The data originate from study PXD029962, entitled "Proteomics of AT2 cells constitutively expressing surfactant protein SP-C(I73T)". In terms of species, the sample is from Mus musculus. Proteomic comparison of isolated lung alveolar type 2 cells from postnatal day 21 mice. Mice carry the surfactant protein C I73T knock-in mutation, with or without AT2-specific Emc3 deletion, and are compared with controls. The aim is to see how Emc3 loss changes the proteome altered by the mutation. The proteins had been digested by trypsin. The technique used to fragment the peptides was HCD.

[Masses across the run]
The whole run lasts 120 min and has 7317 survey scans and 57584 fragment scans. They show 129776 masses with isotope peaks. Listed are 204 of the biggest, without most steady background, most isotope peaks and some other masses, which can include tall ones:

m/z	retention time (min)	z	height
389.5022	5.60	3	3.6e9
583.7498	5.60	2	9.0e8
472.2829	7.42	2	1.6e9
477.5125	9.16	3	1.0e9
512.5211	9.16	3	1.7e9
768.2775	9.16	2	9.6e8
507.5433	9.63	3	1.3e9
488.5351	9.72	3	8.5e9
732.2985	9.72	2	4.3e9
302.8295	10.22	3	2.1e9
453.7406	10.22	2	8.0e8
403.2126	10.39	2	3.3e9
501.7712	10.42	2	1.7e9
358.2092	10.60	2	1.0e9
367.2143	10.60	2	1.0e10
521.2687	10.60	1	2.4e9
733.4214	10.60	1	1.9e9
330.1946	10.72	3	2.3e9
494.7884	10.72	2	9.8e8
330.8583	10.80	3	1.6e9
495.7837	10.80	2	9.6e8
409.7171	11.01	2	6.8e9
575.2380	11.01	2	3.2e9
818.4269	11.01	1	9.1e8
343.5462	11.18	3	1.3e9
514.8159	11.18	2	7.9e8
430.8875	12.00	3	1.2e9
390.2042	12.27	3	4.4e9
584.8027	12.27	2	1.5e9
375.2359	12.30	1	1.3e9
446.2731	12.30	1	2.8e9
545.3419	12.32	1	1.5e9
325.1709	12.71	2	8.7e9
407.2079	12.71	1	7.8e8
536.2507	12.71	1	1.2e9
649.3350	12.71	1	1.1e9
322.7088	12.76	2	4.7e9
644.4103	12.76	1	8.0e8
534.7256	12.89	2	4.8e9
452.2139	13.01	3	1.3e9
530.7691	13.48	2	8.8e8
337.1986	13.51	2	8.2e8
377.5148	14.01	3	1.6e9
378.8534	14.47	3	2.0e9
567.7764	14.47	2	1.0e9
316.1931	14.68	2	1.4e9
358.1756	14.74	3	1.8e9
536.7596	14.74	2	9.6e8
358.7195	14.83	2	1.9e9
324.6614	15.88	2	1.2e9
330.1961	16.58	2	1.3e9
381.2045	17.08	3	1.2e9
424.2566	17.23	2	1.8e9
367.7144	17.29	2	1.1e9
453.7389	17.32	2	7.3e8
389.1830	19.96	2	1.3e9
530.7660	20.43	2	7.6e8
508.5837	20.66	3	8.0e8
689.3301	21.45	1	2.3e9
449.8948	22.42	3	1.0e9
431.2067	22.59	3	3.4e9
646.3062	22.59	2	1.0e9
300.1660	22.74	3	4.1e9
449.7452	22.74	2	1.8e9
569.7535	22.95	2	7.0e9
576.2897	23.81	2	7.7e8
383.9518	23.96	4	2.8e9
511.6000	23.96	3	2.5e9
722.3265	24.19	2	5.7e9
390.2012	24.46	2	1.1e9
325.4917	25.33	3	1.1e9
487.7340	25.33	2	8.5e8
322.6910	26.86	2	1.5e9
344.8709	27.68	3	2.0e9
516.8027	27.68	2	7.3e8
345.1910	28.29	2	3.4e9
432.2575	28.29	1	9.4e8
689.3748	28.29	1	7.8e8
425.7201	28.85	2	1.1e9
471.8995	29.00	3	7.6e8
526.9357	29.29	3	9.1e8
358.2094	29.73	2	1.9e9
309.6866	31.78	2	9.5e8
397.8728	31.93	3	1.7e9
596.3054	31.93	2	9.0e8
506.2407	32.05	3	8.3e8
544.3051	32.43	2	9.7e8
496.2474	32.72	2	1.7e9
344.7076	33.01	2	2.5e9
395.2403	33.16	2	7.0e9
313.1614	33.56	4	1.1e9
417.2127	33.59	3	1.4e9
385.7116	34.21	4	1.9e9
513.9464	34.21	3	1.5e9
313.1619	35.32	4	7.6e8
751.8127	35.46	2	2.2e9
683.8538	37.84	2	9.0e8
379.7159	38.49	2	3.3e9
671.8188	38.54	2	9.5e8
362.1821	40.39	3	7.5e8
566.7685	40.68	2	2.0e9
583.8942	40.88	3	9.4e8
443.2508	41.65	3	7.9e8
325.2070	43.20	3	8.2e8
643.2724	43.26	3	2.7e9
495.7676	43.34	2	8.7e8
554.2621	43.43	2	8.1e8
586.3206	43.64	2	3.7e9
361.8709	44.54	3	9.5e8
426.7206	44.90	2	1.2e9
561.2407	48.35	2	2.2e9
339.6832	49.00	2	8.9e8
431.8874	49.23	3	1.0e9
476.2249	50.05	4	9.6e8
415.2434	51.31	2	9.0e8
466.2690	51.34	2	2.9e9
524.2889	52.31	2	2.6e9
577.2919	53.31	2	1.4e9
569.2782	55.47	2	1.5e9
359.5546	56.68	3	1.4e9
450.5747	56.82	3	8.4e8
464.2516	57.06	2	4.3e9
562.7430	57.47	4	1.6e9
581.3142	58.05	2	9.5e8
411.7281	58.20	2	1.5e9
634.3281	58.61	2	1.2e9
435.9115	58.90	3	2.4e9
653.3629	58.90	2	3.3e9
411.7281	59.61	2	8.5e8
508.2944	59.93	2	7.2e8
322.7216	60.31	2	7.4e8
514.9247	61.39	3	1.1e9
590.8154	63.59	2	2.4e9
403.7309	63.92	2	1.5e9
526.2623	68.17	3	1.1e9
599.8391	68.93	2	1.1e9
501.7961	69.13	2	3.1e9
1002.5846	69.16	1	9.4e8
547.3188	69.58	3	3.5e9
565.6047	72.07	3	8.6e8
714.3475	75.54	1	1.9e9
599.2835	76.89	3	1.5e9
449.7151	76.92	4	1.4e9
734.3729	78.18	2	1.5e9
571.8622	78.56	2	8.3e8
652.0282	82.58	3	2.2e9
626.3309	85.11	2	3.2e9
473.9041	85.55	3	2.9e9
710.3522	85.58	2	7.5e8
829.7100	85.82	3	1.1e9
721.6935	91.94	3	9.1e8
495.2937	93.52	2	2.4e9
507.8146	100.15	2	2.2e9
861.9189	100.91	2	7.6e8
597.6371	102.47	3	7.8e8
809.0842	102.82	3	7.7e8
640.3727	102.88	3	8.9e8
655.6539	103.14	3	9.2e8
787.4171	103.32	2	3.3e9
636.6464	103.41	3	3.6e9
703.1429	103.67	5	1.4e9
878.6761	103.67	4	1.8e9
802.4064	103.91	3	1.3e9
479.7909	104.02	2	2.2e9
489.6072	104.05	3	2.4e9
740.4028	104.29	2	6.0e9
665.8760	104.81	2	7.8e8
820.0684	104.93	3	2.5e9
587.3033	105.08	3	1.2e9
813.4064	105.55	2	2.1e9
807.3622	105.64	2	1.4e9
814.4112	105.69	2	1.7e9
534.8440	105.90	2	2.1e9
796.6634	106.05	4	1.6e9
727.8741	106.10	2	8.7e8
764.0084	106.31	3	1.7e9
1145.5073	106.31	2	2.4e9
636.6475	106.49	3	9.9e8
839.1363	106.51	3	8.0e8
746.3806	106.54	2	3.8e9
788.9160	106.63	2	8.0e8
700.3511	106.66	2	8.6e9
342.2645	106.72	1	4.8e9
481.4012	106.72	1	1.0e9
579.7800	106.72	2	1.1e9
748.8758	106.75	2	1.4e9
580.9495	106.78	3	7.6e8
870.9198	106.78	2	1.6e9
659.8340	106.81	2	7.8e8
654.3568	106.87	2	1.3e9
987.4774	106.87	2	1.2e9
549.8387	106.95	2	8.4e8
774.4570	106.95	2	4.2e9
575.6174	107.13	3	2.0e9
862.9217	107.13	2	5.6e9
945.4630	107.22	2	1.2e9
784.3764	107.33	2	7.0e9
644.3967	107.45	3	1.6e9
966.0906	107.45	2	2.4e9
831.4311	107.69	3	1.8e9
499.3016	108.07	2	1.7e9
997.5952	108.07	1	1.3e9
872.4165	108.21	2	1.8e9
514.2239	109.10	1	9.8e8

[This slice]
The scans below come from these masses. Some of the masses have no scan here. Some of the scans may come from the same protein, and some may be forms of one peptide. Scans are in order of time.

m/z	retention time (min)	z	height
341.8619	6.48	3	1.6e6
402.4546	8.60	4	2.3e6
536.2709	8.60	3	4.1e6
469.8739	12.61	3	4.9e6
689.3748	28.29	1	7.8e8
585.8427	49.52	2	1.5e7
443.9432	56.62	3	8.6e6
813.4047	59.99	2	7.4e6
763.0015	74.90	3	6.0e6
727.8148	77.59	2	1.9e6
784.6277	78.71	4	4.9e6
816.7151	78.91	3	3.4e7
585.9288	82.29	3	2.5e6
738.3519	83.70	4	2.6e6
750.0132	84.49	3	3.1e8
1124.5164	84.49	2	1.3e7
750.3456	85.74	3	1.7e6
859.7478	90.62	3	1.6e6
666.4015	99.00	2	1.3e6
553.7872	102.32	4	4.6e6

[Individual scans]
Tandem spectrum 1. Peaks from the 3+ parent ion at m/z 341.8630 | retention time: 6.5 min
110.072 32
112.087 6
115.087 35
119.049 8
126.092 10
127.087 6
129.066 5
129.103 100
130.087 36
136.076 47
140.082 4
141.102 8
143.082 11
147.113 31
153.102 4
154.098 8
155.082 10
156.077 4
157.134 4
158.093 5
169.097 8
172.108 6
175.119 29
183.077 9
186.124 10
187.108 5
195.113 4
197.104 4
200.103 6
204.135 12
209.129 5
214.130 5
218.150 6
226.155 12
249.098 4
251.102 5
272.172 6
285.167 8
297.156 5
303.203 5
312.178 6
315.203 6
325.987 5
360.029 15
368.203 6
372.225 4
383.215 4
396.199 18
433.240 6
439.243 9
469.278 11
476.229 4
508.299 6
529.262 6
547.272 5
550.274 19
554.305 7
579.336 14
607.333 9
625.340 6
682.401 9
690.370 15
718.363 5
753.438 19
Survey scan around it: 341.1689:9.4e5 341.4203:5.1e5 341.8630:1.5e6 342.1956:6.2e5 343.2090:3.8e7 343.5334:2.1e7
First choice: AAQAGRPGPAK - high, 99%
Source protein: Serine/threonine-protein kinase VRK1 (Vrk1, Q80X41)
Interpreted peaks: {"112.087": "imm(R-NH3)", "115.087": "a2", "129.103": "y1-H2O", "130.087": "y1-NH3", "143.082": "b2", "147.113": "y1", "218.150": "y2", "285.167": "AGR internal", "315.203": "y3", "368.203": "GRPG internal", "372.225": "y4", "469.278": "y5", "682.401": "y7", "753.438": "y8"}

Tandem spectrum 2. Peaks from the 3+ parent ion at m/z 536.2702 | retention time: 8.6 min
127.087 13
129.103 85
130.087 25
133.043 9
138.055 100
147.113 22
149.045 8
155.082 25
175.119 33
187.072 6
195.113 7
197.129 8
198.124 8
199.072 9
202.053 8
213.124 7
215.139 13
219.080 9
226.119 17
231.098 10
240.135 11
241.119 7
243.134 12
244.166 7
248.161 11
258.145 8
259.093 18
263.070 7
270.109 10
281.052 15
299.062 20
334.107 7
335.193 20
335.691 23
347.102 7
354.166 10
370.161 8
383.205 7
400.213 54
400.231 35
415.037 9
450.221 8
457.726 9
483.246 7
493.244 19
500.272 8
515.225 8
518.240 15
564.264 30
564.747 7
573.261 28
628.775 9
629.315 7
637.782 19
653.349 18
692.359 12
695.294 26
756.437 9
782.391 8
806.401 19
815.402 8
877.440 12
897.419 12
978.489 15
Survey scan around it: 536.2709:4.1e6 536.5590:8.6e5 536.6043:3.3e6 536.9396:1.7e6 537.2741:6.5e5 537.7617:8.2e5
First choice: KEELETANKNDSTK - high, 99%
Source protein: DNA topoisomerase 2-beta (Top2b, Q64511)
Interpreted peaks: {"129.103": "y1-H2O", "130.087": "y1-NH3", "147.113": "y1", "240.135": "b2-H2O", "241.119": "b2-NH3", "248.161": "y2", "258.145": "b2", "335.193": "y3", "370.161": "b3-NH3", "450.221": "y4", "483.246": "b4-NH3", "500.272": "b4", "564.264": "y5", "629.315": "b5", "692.359": "y6", "806.401": "y7", "877.440": "y8", "978.489": "y9"}

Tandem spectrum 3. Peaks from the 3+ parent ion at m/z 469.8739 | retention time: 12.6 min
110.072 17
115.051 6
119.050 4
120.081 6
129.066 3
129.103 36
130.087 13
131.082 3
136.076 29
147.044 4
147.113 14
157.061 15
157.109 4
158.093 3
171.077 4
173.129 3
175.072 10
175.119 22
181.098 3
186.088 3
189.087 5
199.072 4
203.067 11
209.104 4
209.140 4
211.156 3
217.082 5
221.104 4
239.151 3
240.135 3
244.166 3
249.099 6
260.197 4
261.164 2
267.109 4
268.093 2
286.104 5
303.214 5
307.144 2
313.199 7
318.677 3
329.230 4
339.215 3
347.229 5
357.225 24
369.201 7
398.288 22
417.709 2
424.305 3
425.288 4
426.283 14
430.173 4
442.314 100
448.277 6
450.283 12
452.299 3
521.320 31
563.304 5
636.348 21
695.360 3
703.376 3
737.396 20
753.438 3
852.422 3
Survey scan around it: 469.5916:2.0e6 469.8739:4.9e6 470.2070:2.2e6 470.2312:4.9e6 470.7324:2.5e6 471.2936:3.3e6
First choice: YEHANDDDTSLK - high, 99%
Source protein: Pyridoxal-dependent decarboxylase domain-containing protein 1 (Pdxdc1, Q99K01)
Interpreted peaks: {"110.072": "imm(H)", "129.103": "y1-H2O", "130.087": "y1-NH3", "136.076": "imm(Y)", "147.113": "y1", "260.197": "y2", "347.229": "y3", "430.173": "b3", "448.277": "y4", "563.304": "y5"}

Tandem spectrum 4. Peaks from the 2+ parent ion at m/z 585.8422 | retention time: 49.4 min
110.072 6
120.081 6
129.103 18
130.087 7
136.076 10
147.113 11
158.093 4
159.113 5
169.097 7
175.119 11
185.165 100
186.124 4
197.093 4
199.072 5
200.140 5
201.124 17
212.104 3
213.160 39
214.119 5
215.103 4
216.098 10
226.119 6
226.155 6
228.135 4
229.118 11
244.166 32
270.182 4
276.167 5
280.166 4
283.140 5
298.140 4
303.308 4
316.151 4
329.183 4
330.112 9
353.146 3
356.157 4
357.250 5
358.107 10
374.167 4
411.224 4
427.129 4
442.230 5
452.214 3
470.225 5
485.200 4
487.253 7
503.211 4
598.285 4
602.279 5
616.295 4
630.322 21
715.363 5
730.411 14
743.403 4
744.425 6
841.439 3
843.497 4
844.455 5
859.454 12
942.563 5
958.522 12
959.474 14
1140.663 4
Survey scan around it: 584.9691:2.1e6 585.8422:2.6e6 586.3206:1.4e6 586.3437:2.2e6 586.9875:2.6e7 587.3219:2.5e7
First choice: VIVESATNIPK - high, 99%
Source protein: Myoferlin (Myof, Q69ZN7)
Interpreted peaks: {"129.103": "y1-H2O", "130.087": "y1-NH3", "147.113": "y1", "185.165": "a2", "200.140": "NI-CO internal", "201.124": "VE-CO internal", "213.160": "b2", "216.098": "TN internal", "226.155": "y2-H2O", "228.135": "NI internal", "229.118": "VE internal", "244.166": "y2", "298.140": "VES-H2O internal", "316.151": "VES internal", "329.183": "TNI internal", "357.250": "y3", "374.167": "SATN internal", "730.411": "y7", "841.439": "y8-H2O", "859.454": "y8", "958.522": "y9"}

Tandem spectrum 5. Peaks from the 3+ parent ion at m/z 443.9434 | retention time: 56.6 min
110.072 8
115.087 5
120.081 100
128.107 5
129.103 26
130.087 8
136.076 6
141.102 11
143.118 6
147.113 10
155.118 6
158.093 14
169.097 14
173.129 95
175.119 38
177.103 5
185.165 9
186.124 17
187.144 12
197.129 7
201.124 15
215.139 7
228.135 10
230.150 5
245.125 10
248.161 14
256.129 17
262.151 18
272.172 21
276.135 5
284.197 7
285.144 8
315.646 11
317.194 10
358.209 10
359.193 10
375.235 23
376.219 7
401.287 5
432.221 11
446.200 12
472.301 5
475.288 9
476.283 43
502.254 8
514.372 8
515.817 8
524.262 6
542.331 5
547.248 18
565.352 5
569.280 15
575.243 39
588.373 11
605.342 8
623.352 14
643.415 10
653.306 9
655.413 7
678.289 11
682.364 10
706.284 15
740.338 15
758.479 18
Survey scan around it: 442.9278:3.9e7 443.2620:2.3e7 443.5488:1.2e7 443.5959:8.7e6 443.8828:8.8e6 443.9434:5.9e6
First choice: SLVSK[+57.0215]GILVQTK - medium, 75%; or none of these - very low, 25%
Source protein: Histone H1.2 (H1-2, P15864), if the peptide is right
Interpreted peaks: {"129.103": "y1-H2O", "130.087": "y1-NH3", "147.113": "y1", "173.129": "a2", "201.124": "b2", "230.150": "y2-H2O", "248.161": "y2", "284.197": "GIL internal", "358.209": "y3-H2O", "359.193": "y3-NH3", "376.219": "y3", "472.301": "y8^2", "475.288": "y4", "515.817": "y9^2", "565.352": "y10^2", "588.373": "y5", "758.479": "y7"}

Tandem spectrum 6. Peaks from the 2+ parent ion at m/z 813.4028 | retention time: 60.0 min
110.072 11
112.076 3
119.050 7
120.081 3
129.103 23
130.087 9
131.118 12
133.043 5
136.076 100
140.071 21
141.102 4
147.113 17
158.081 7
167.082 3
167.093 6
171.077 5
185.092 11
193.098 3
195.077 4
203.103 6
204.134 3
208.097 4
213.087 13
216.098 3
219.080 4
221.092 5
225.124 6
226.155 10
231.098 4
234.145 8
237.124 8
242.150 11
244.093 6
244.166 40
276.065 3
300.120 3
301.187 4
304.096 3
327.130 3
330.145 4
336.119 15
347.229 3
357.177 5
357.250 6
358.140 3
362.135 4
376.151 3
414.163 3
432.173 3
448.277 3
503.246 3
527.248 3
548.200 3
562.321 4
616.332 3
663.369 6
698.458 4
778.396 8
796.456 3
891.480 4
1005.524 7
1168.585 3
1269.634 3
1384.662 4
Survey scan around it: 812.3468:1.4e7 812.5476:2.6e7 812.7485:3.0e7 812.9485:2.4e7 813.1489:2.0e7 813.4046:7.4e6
First choice: LQDTYNLDTNTISK - fairly high, 90%
Source protein: Prolyl 4-hydroxylase subunit alpha-1 (P4ha1, Q60715)
Interpreted peaks: {"129.103": "y1-H2O", "130.087": "y1-NH3", "136.076": "imm(Y)", "147.113": "y1", "225.124": "b2-NH3", "234.145": "y2", "242.150": "b2", "347.229": "y3", "357.177": "b3", "432.173": "DTNT internal", "448.277": "y4", "562.321": "y5", "663.369": "y6", "778.396": "y7", "891.480": "y8", "1005.524": "y9", "1168.585": "y10", "1269.634": "y11", "1384.662": "y12"}

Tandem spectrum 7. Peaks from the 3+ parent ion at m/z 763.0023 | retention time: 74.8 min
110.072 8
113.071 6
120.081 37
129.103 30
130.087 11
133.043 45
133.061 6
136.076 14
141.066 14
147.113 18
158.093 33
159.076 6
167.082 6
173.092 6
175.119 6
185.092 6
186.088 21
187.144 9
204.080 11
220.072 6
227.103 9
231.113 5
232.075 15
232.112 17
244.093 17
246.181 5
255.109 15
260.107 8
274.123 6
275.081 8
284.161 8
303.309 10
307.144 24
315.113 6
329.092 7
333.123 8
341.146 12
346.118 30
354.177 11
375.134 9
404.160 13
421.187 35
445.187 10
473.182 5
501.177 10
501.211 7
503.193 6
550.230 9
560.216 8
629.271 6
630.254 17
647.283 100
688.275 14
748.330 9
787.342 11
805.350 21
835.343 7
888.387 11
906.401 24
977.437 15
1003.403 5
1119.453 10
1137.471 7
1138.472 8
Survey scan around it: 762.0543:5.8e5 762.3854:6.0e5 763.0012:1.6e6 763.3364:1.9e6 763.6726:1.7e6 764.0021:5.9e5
First choice: NAC[+57.0215]VDQFTTLC[+57.0215]ATGTPENC[+57.0215]K - high, 99%
Source protein: Xanthine dehydrogenase/oxidase (Xdh, Q00519)
Interpreted peaks: {"120.081": "imm(F)", "129.103": "y1-H2O", "130.087": "y1-NH3", "133.043": "imm(C(cam))", "141.066": "TG-H2O internal", "147.113": "y1", "158.093": "a2", "159.076": "TG internal", "173.092": "AT internal", "186.088": "b2", "204.080": "AC[+57.0215]-CO internal", "227.103": "PE internal", "232.075": "AC[+57.0215] internal", "232.112": "C[+57.0215]V-CO internal", "244.093": "DQ internal", "260.107": "C[+57.0215]V internal", "274.123": "LC[+57.0215] internal", "275.081": "NC[+57.0215] internal", "307.144": "y2", "315.113": "C[+57.0215]AT-H2O internal", "329.092": "b3-NH3", "333.123": "C[+57.0215]AT internal", "341.146": "PEN internal", "346.118": "b3", "375.134": "C[+57.0215]VD internal", "404.160": "y3-NH3", "421.187": "y3", "445.187": "b4", "501.177": "PENC[+57.0215] internal", "503.193": "C[+57.0215]VDQ internal", "550.230": "y4", "560.216": "b5", "629.271": "y5-H2O", "630.254": "y5-NH3", "647.283": "y5", "688.275": "b6", "748.330": "y6", "787.342": "y7-H2O", "805.350": "y7", "835.343": "b7", "888.387": "y8-H2O", "906.401": "y8", "977.437": "y9", "1119.453": "y10-H2O", "1137.471": "y10", "1138.472": "y10 M+1"}

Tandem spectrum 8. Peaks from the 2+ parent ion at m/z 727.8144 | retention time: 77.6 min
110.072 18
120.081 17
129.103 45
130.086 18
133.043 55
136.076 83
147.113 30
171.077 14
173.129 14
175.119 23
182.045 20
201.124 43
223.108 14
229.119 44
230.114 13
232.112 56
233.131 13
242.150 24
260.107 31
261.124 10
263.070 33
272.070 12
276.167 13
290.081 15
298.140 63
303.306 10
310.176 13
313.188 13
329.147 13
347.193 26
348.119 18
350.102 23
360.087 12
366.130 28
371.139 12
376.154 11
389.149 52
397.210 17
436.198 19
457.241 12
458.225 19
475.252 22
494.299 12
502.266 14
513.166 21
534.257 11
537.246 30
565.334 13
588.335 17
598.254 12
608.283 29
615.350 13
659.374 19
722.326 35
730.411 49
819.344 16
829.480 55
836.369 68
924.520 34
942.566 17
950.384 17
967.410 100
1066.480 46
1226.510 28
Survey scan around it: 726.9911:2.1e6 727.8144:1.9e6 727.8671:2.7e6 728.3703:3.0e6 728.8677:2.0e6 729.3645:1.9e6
First choice: VEC[+57.0215]VMNNATC[+57.0215]TR - high, 99%
Source protein: Fatty acid-binding protein 5 (Fabp5, Q05816)
Interpreted peaks: {"133.043": "imm(C(cam))", "175.119": "y1", "201.124": "a2", "229.119": "b2", "276.167": "y2", "371.139": "b3-H2O", "389.149": "b3", "436.198": "y3", "537.246": "y4", "608.283": "y5", "722.326": "y6", "819.344": "y7-NH3", "836.369": "y7", "950.384": "y8-NH3", "967.410": "y8", "1066.480": "y9", "1226.510": "y10"}

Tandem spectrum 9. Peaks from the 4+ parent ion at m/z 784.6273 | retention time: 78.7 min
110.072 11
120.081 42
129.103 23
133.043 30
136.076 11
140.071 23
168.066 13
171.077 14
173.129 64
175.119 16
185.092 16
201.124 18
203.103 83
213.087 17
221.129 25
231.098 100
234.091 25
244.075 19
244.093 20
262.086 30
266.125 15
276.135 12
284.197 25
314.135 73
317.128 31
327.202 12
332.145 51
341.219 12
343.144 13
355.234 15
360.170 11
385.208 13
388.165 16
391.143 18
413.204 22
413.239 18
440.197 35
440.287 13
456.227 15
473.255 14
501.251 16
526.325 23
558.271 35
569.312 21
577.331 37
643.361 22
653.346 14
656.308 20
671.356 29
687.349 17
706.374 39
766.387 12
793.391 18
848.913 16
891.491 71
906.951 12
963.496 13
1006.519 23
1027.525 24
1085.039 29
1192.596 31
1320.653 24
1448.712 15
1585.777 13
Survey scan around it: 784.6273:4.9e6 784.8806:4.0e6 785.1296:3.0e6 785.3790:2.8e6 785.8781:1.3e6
First choice: TETVC[+57.0215]TFQDGALVQHQQWDGKESTITR - high, 99%
Source protein: Fatty acid-binding protein 5 (Fabp5, Q05816)
Interpreted peaks: {"110.072": "imm(H)", "120.081": "imm(F)", "133.043": "imm(C(cam))", "173.129": "TV-CO internal", "175.119": "y1", "201.124": "TV internal", "203.103": "a2", "213.087": "b2-H2O", "231.098": "b2", "234.091": "C[+57.0215]T-CO internal", "244.075": "C[+57.0215]T-H2O internal", "244.093": "QD internal", "262.086": "C[+57.0215]T internal", "266.125": "QH internal", "276.135": "FQ internal", "284.197": "ALV internal", "314.135": "b3-H2O", "332.145": "b3", "341.219": "LVQ internal", "413.204": "b4-H2O", "577.331": "y5", "706.374": "y6", "766.387": "y20^3", "793.391": "y13^2", "848.913": "y14-NH3^2", "891.491": "y8", "906.951": "y15^2", "963.496": "y16^2", "1006.519": "y9", "1027.525": "y18^2", "1085.039": "y19^2", "1192.596": "y10", "1320.653": "y11", "1448.712": "y12", "1585.777": "y13"}

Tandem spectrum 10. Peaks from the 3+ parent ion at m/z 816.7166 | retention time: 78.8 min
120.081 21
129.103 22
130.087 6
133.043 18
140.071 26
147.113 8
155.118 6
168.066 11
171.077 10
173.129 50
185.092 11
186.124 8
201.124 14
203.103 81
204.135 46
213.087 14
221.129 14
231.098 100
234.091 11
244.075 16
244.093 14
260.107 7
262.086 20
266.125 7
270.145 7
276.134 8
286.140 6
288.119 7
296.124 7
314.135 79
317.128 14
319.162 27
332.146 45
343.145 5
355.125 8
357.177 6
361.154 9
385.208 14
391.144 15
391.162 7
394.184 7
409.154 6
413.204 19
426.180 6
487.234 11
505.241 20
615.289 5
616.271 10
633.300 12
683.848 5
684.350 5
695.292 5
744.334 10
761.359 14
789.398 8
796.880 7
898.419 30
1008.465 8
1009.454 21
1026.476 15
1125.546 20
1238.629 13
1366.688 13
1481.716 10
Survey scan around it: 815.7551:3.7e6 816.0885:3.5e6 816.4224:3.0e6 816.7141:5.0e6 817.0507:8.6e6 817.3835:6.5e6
Against scan 9, this peptide measures about 687.35 Da lighter. Recurring here: that scan's b2 and b3. Moved by the same mass: scan 9's y8 to 204.135 (y2 here), y9 to 319.162 (y3 here), y10 to 505.241 (y4 here), y11 to 633.300 (y5 here), y12 to 761.359 (y6 here).
First choice: TETVC[+57.0215]TFQDGALVQHQQWDGK - high, 99%
Source protein: Fatty acid-binding protein 5 (Fabp5, Q05816)
Interpreted peaks: {"120.081": "imm(F)", "129.103": "y1-H2O", "130.087": "y1-NH3", "133.043": "imm(C(cam))", "147.113": "y1", "173.129": "TV-CO internal", "186.124": "y2-H2O", "201.124": "TV internal", "203.103": "a2", "204.135": "y2", "213.087": "b2-H2O", "231.098": "b2", "234.091": "C[+57.0215]T-CO internal", "244.075": "C[+57.0215]T-H2O internal", "244.093": "QD internal", "260.107": "VC[+57.0215] internal", "262.086": "C[+57.0215]T internal", "266.125": "QH internal", "276.134": "FQ internal", "314.135": "b3-H2O", "319.162": "y3", "332.146": "b3", "343.145": "TVC[+57.0215]-H2O internal", "357.177": "DGAL internal", "361.154": "TVC[+57.0215] internal", "391.144": "C[+57.0215]TF-H2O internal", "391.162": "FQD internal", "394.184": "QHQ internal", "409.154": "C[+57.0215]TF internal", "413.204": "b4-H2O", "487.234": "y4-H2O", "505.241": "y4", "615.289": "y5-H2O", "616.271": "y5-NH3", "633.300": "y5", "683.848": "y12^2", "684.350": "y12^2 M+1", "744.334": "y6-NH3", "761.359": "y6", "796.880": "y14-NH3^2", "898.419": "y7", "1008.465": "y8-H2O", "1026.476": "y8", "1125.546": "y9", "1238.629": "y10", "1366.688": "y12", "1481.716": "y13"}

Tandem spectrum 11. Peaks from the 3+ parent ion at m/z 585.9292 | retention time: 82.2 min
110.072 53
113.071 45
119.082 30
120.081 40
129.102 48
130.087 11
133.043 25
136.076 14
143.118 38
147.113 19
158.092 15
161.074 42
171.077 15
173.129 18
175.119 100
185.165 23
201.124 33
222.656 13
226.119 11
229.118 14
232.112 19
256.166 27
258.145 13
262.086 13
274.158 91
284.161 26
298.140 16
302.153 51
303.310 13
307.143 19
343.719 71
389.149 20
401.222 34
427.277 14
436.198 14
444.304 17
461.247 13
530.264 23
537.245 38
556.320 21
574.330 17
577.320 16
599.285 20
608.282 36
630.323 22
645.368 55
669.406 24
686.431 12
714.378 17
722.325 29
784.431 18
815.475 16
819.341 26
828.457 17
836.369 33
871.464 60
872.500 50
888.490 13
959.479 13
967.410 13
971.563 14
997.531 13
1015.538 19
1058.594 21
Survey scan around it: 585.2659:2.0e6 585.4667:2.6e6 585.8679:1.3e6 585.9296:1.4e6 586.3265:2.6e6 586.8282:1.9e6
Relative to scan 8, this peptide measures about 301.15 Da heavier. Shared peaks include scan 8's y1, y3, y4, y5, y6, y7 and y8. Shifted by that mass: that scan's b2 to 530.264 (b4 here).
First choice: [+57.0215]-MIVEC[+57.0215]VMNNATC[+57.0215]TR - medium, 70%; or none of these - very low, 30%
Source protein: Fatty acid-binding protein 5 (Fabp5, Q05816), if the peptide is right
Interpreted peaks: {"133.043": "imm(C(cam))", "158.092": "y1-NH3", "161.074": "a1", "175.119": "y1", "274.158": "a2", "302.153": "b2", "389.149": "VEC[+57.0215] internal", "401.222": "b3", "436.198": "y3", "530.264": "b4", "537.245": "y4", "608.282": "y5", "722.325": "y6", "819.341": "y7-NH3", "836.369": "y7", "967.410": "y8"}

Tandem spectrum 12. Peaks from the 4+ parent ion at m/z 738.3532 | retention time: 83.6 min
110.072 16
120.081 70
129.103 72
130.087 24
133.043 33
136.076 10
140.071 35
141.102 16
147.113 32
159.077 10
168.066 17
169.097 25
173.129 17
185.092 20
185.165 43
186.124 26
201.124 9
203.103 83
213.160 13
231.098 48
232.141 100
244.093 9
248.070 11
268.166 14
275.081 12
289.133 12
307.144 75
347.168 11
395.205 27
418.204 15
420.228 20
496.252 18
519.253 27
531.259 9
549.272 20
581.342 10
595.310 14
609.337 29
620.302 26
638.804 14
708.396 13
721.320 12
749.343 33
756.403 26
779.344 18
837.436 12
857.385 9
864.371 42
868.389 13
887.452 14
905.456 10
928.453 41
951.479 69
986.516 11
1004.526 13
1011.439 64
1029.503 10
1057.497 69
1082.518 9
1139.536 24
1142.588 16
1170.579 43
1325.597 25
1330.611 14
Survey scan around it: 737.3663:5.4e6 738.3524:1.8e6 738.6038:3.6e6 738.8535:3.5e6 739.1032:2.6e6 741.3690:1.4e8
First choice: TESTVK[+57.0215]TTVFSC[+57.0215]NLGEKFDETTADGR - medium, 65%; or none of these - very low, 35%
Source protein: Fatty acid-binding protein 5 (Fabp5, Q05816), if the peptide is right
Interpreted peaks: {"120.081": "imm(F)", "133.043": "imm(C(cam))", "203.103": "a2", "231.098": "b2", "232.141": "y2", "244.093": "ADG internal", "347.168": "y3", "418.204": "y4", "519.253": "y5", "620.302": "y6", "749.343": "y7", "864.371": "y8", "887.452": "b8-H2O", "905.456": "b8", "986.516": "b9-H2O", "1004.526": "b9", "1011.439": "y9", "1139.536": "y10", "1325.597": "y12"}

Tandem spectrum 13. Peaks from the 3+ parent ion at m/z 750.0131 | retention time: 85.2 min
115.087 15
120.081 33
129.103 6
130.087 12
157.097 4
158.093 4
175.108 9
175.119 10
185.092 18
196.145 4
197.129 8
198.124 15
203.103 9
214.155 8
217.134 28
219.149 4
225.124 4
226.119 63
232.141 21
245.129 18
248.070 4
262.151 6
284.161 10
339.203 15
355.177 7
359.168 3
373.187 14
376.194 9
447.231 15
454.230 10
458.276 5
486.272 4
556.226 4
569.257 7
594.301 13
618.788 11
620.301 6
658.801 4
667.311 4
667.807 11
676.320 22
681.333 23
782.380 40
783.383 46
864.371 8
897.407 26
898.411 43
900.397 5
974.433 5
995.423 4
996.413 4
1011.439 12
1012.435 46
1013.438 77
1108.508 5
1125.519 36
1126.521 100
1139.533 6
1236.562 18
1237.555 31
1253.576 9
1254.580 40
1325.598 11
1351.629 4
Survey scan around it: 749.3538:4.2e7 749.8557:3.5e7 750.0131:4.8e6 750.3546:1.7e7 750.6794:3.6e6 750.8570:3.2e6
First choice: TTVFSC[+57.0215]NLGEKFDETTADGR - fairly high, 90%
Source protein: Fatty acid-binding protein 5 (Fabp5, Q05816)
Interpreted peaks: {"120.081": "imm(F)", "158.093": "y1-NH3", "175.108": "a2", "175.119": "y1", "185.092": "b2-H2O", "203.103": "b2", "232.141": "y2", "284.161": "b3-H2O", "620.301": "y6", "864.371": "y8", "900.397": "y16^2", "1011.439": "y9", "1139.533": "y10", "1325.598": "y12"}

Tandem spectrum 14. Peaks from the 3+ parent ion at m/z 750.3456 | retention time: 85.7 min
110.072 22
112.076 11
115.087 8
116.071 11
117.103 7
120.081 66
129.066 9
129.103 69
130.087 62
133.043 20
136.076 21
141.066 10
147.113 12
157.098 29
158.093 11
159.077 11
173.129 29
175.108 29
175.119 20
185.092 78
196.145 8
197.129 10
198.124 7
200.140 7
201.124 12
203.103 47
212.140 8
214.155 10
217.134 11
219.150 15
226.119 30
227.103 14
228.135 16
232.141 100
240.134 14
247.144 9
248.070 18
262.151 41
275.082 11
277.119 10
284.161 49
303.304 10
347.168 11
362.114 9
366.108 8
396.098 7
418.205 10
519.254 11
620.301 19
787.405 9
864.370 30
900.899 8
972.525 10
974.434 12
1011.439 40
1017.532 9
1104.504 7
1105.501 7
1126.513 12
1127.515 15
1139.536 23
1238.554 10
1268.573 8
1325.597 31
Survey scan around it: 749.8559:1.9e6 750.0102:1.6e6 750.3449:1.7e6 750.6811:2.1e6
Relative to scan 13, this peptide measures about 1.00 Da heavier. The peaks in common include scan 13's b2, y1, y2, y6, y8, y9, y10 and y12.
First choice: TTVFSC[+57.0215]N[+0.9840]LGEKFDETTADGR - medium, 75%; or TTVFSC[+57.0215]NLGEKFDETTADGR with an M+1 precursor - very low, 20%
Source protein: Fatty acid-binding protein 5 (Fabp5, Q05816)
Interpreted peaks under the best match: {"120.081": "imm(F)", "133.043": "imm(C(cam))", "158.093": "y1-NH3", "173.129": "TV-CO internal", "175.108": "a2", "175.119": "y1", "185.092": "b2-H2O", "201.124": "TV internal", "203.103": "b2", "219.150": "VF-CO internal", "232.141": "y2", "247.144": "VF internal", "248.070": "SC[+57.0215] internal", "284.161": "b3-H2O", "347.168": "y3", "418.205": "y4", "519.254": "y5", "620.301": "y6", "864.370": "y8", "1011.439": "y9", "1139.536": "y10", "1268.573": "y11", "1325.597": "y12"}

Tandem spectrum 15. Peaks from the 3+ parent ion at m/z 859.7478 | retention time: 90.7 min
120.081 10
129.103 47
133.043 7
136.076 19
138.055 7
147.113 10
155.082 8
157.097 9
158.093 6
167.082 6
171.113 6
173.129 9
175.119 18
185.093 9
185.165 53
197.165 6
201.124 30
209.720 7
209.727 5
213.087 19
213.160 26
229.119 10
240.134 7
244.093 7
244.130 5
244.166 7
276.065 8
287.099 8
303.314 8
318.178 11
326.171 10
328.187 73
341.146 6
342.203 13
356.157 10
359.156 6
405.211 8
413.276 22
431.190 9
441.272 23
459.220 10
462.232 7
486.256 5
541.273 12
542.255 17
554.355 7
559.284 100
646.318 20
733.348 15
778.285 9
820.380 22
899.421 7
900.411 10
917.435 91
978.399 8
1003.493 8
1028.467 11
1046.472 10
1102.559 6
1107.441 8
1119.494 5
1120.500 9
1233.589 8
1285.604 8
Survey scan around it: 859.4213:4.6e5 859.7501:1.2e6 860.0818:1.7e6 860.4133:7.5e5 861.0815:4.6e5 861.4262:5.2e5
First choice: LVDIIC[+57.0215]DKMNESLEPSSSPGSNGK - high, 99%
Source protein: Ras-related protein Rab-3D (Rab3d, P35276)
Interpreted peaks: {"129.103": "y1-H2O", "133.043": "imm(C(cam))", "147.113": "y1", "155.082": "PG internal", "157.097": "PS-CO internal", "167.082": "PS-H2O internal", "173.129": "SL-CO internal", "185.093": "PS internal", "185.165": "a2", "201.124": "SL internal", "213.160": "b2", "229.119": "DI internal", "244.093": "NE internal", "244.130": "DK internal", "276.065": "C[+57.0215]D internal", "318.178": "y3", "328.187": "b3", "342.203": "DII internal", "356.157": "PGSN internal", "359.156": "PSSS internal", "405.211": "y4", "413.276": "a4", "441.272": "b4", "459.220": "y10^2", "462.232": "y5", "541.273": "y6-H2O", "542.255": "y6-NH3", "554.355": "b5", "559.284": "y6", "646.318": "y7", "733.348": "y8", "820.380": "y9", "899.421": "y10-H2O", "900.411": "y10-NH3", "917.435": "y10", "1028.467": "y11-H2O", "1046.472": "y11"}

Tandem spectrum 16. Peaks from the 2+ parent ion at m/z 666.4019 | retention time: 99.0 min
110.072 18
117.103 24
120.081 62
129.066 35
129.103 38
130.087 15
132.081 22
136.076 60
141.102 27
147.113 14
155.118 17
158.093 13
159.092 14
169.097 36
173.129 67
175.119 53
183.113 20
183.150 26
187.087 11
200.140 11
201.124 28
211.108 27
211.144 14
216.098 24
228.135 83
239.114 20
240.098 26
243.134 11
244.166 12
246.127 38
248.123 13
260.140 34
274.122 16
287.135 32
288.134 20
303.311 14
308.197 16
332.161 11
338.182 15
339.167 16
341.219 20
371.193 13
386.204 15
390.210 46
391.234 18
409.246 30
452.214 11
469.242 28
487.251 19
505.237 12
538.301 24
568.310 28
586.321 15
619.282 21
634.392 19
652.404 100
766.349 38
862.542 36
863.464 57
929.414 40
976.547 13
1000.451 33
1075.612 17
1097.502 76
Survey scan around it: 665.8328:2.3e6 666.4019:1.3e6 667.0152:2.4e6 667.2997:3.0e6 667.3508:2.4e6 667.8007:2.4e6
First choice: VQLEPLPPLTPK - high, 99%
Source protein: Terminal uridylyltransferase 7 (Tut7, Q5BLK4)
Interpreted peaks: {"129.103": "y1-H2O", "130.087": "y1-NH3", "147.113": "y1", "200.140": "a2", "211.108": "b2-NH3", "228.135": "b2", "244.166": "y2", "341.219": "b3", "634.392": "y6-H2O", "652.404": "y6", "862.542": "y8"}

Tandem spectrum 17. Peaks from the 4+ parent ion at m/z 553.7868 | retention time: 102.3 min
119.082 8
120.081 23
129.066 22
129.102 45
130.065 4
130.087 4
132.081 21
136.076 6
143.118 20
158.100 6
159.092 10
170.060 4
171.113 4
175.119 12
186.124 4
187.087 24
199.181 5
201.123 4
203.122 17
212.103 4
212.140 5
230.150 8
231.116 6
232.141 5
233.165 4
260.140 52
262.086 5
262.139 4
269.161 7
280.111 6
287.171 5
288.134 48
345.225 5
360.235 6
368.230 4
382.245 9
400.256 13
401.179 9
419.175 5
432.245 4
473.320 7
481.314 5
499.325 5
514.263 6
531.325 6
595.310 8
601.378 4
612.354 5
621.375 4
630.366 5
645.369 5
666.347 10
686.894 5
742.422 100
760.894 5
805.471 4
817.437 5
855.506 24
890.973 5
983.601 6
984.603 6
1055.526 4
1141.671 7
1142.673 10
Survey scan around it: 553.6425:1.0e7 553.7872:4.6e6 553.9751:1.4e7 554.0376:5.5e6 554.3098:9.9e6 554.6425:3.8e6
First choice: GITC[+57.0215]FLVDRDTEGFQIGKR - fairly high, 90%
Source protein: Short/branched chain specific acyl-CoA dehydrogenase, mitochondrial (Acadsb, Q9DBL1)
Interpreted peaks: {"120.081": "imm(F)", "143.118": "a2", "171.113": "b2", "175.119": "y1", "269.161": "y7^3", "360.235": "y3", "473.320": "y4", "601.378": "y5", "760.894": "y13^2", "805.471": "y7", "817.437": "y14^2", "890.973": "y15^2"}

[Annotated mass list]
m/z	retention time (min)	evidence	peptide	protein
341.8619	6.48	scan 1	AAQAGRPGPAK	Vrk1
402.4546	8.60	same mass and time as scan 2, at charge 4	KEELETANKNDSTK	Top2b
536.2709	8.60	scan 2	KEELETANKNDSTK	Top2b
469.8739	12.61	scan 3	YEHANDDDTSLK	Pdxdc1
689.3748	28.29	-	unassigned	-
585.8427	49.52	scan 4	VIVESATNIPK	Myof
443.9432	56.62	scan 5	SLVSK[+57.0215]GILVQTK (uncertain)	H1-2, if the peptide is right
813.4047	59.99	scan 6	LQDTYNLDTNTISK	P4ha1
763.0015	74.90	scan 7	NAC[+57.0215]VDQFTTLC[+57.0215]ATGTPENC[+57.0215]K	Xdh
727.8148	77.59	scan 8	VEC[+57.0215]VMNNATC[+57.0215]TR	Fabp5
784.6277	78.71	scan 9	TETVC[+57.0215]TFQDGALVQHQQWDGKESTITR	Fabp5
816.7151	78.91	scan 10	TETVC[+57.0215]TFQDGALVQHQQWDGK	Fabp5
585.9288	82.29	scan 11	[+57.0215]-MIVEC[+57.0215]VMNNATC[+57.0215]TR (uncertain)	Fabp5, if the peptide is right
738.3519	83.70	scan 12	TESTVK[+57.0215]TTVFSC[+57.0215]NLGEKFDETTADGR (uncertain)	Fabp5, if the peptide is right
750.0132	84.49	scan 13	TTVFSC[+57.0215]NLGEKFDETTADGR	Fabp5
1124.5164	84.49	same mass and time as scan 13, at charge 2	TTVFSC[+57.0215]NLGEKFDETTADGR	Fabp5
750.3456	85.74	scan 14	TTVFSC[+57.0215]N[+0.9840]LGEKFDETTADGR (uncertain)	Fabp5
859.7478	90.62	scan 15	LVDIIC[+57.0215]DKMNESLEPSSSPGSNGK	Rab3d
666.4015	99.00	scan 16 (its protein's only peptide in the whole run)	VQLEPLPPLTPK	Tut7 (rests on one peptide)
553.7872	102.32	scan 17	GITC[+57.0215]FLVDRDTEGFQIGKR	Acadsb

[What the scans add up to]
- Scans 8, 9, 10, 13 and 14: 4 peptides of Fatty acid-binding protein 5 (Fabp5, Q05816). These scans cover residues 62-81, 83-109 and 118-129 of its 135 residues. Scans 11 and 12 may belong here too.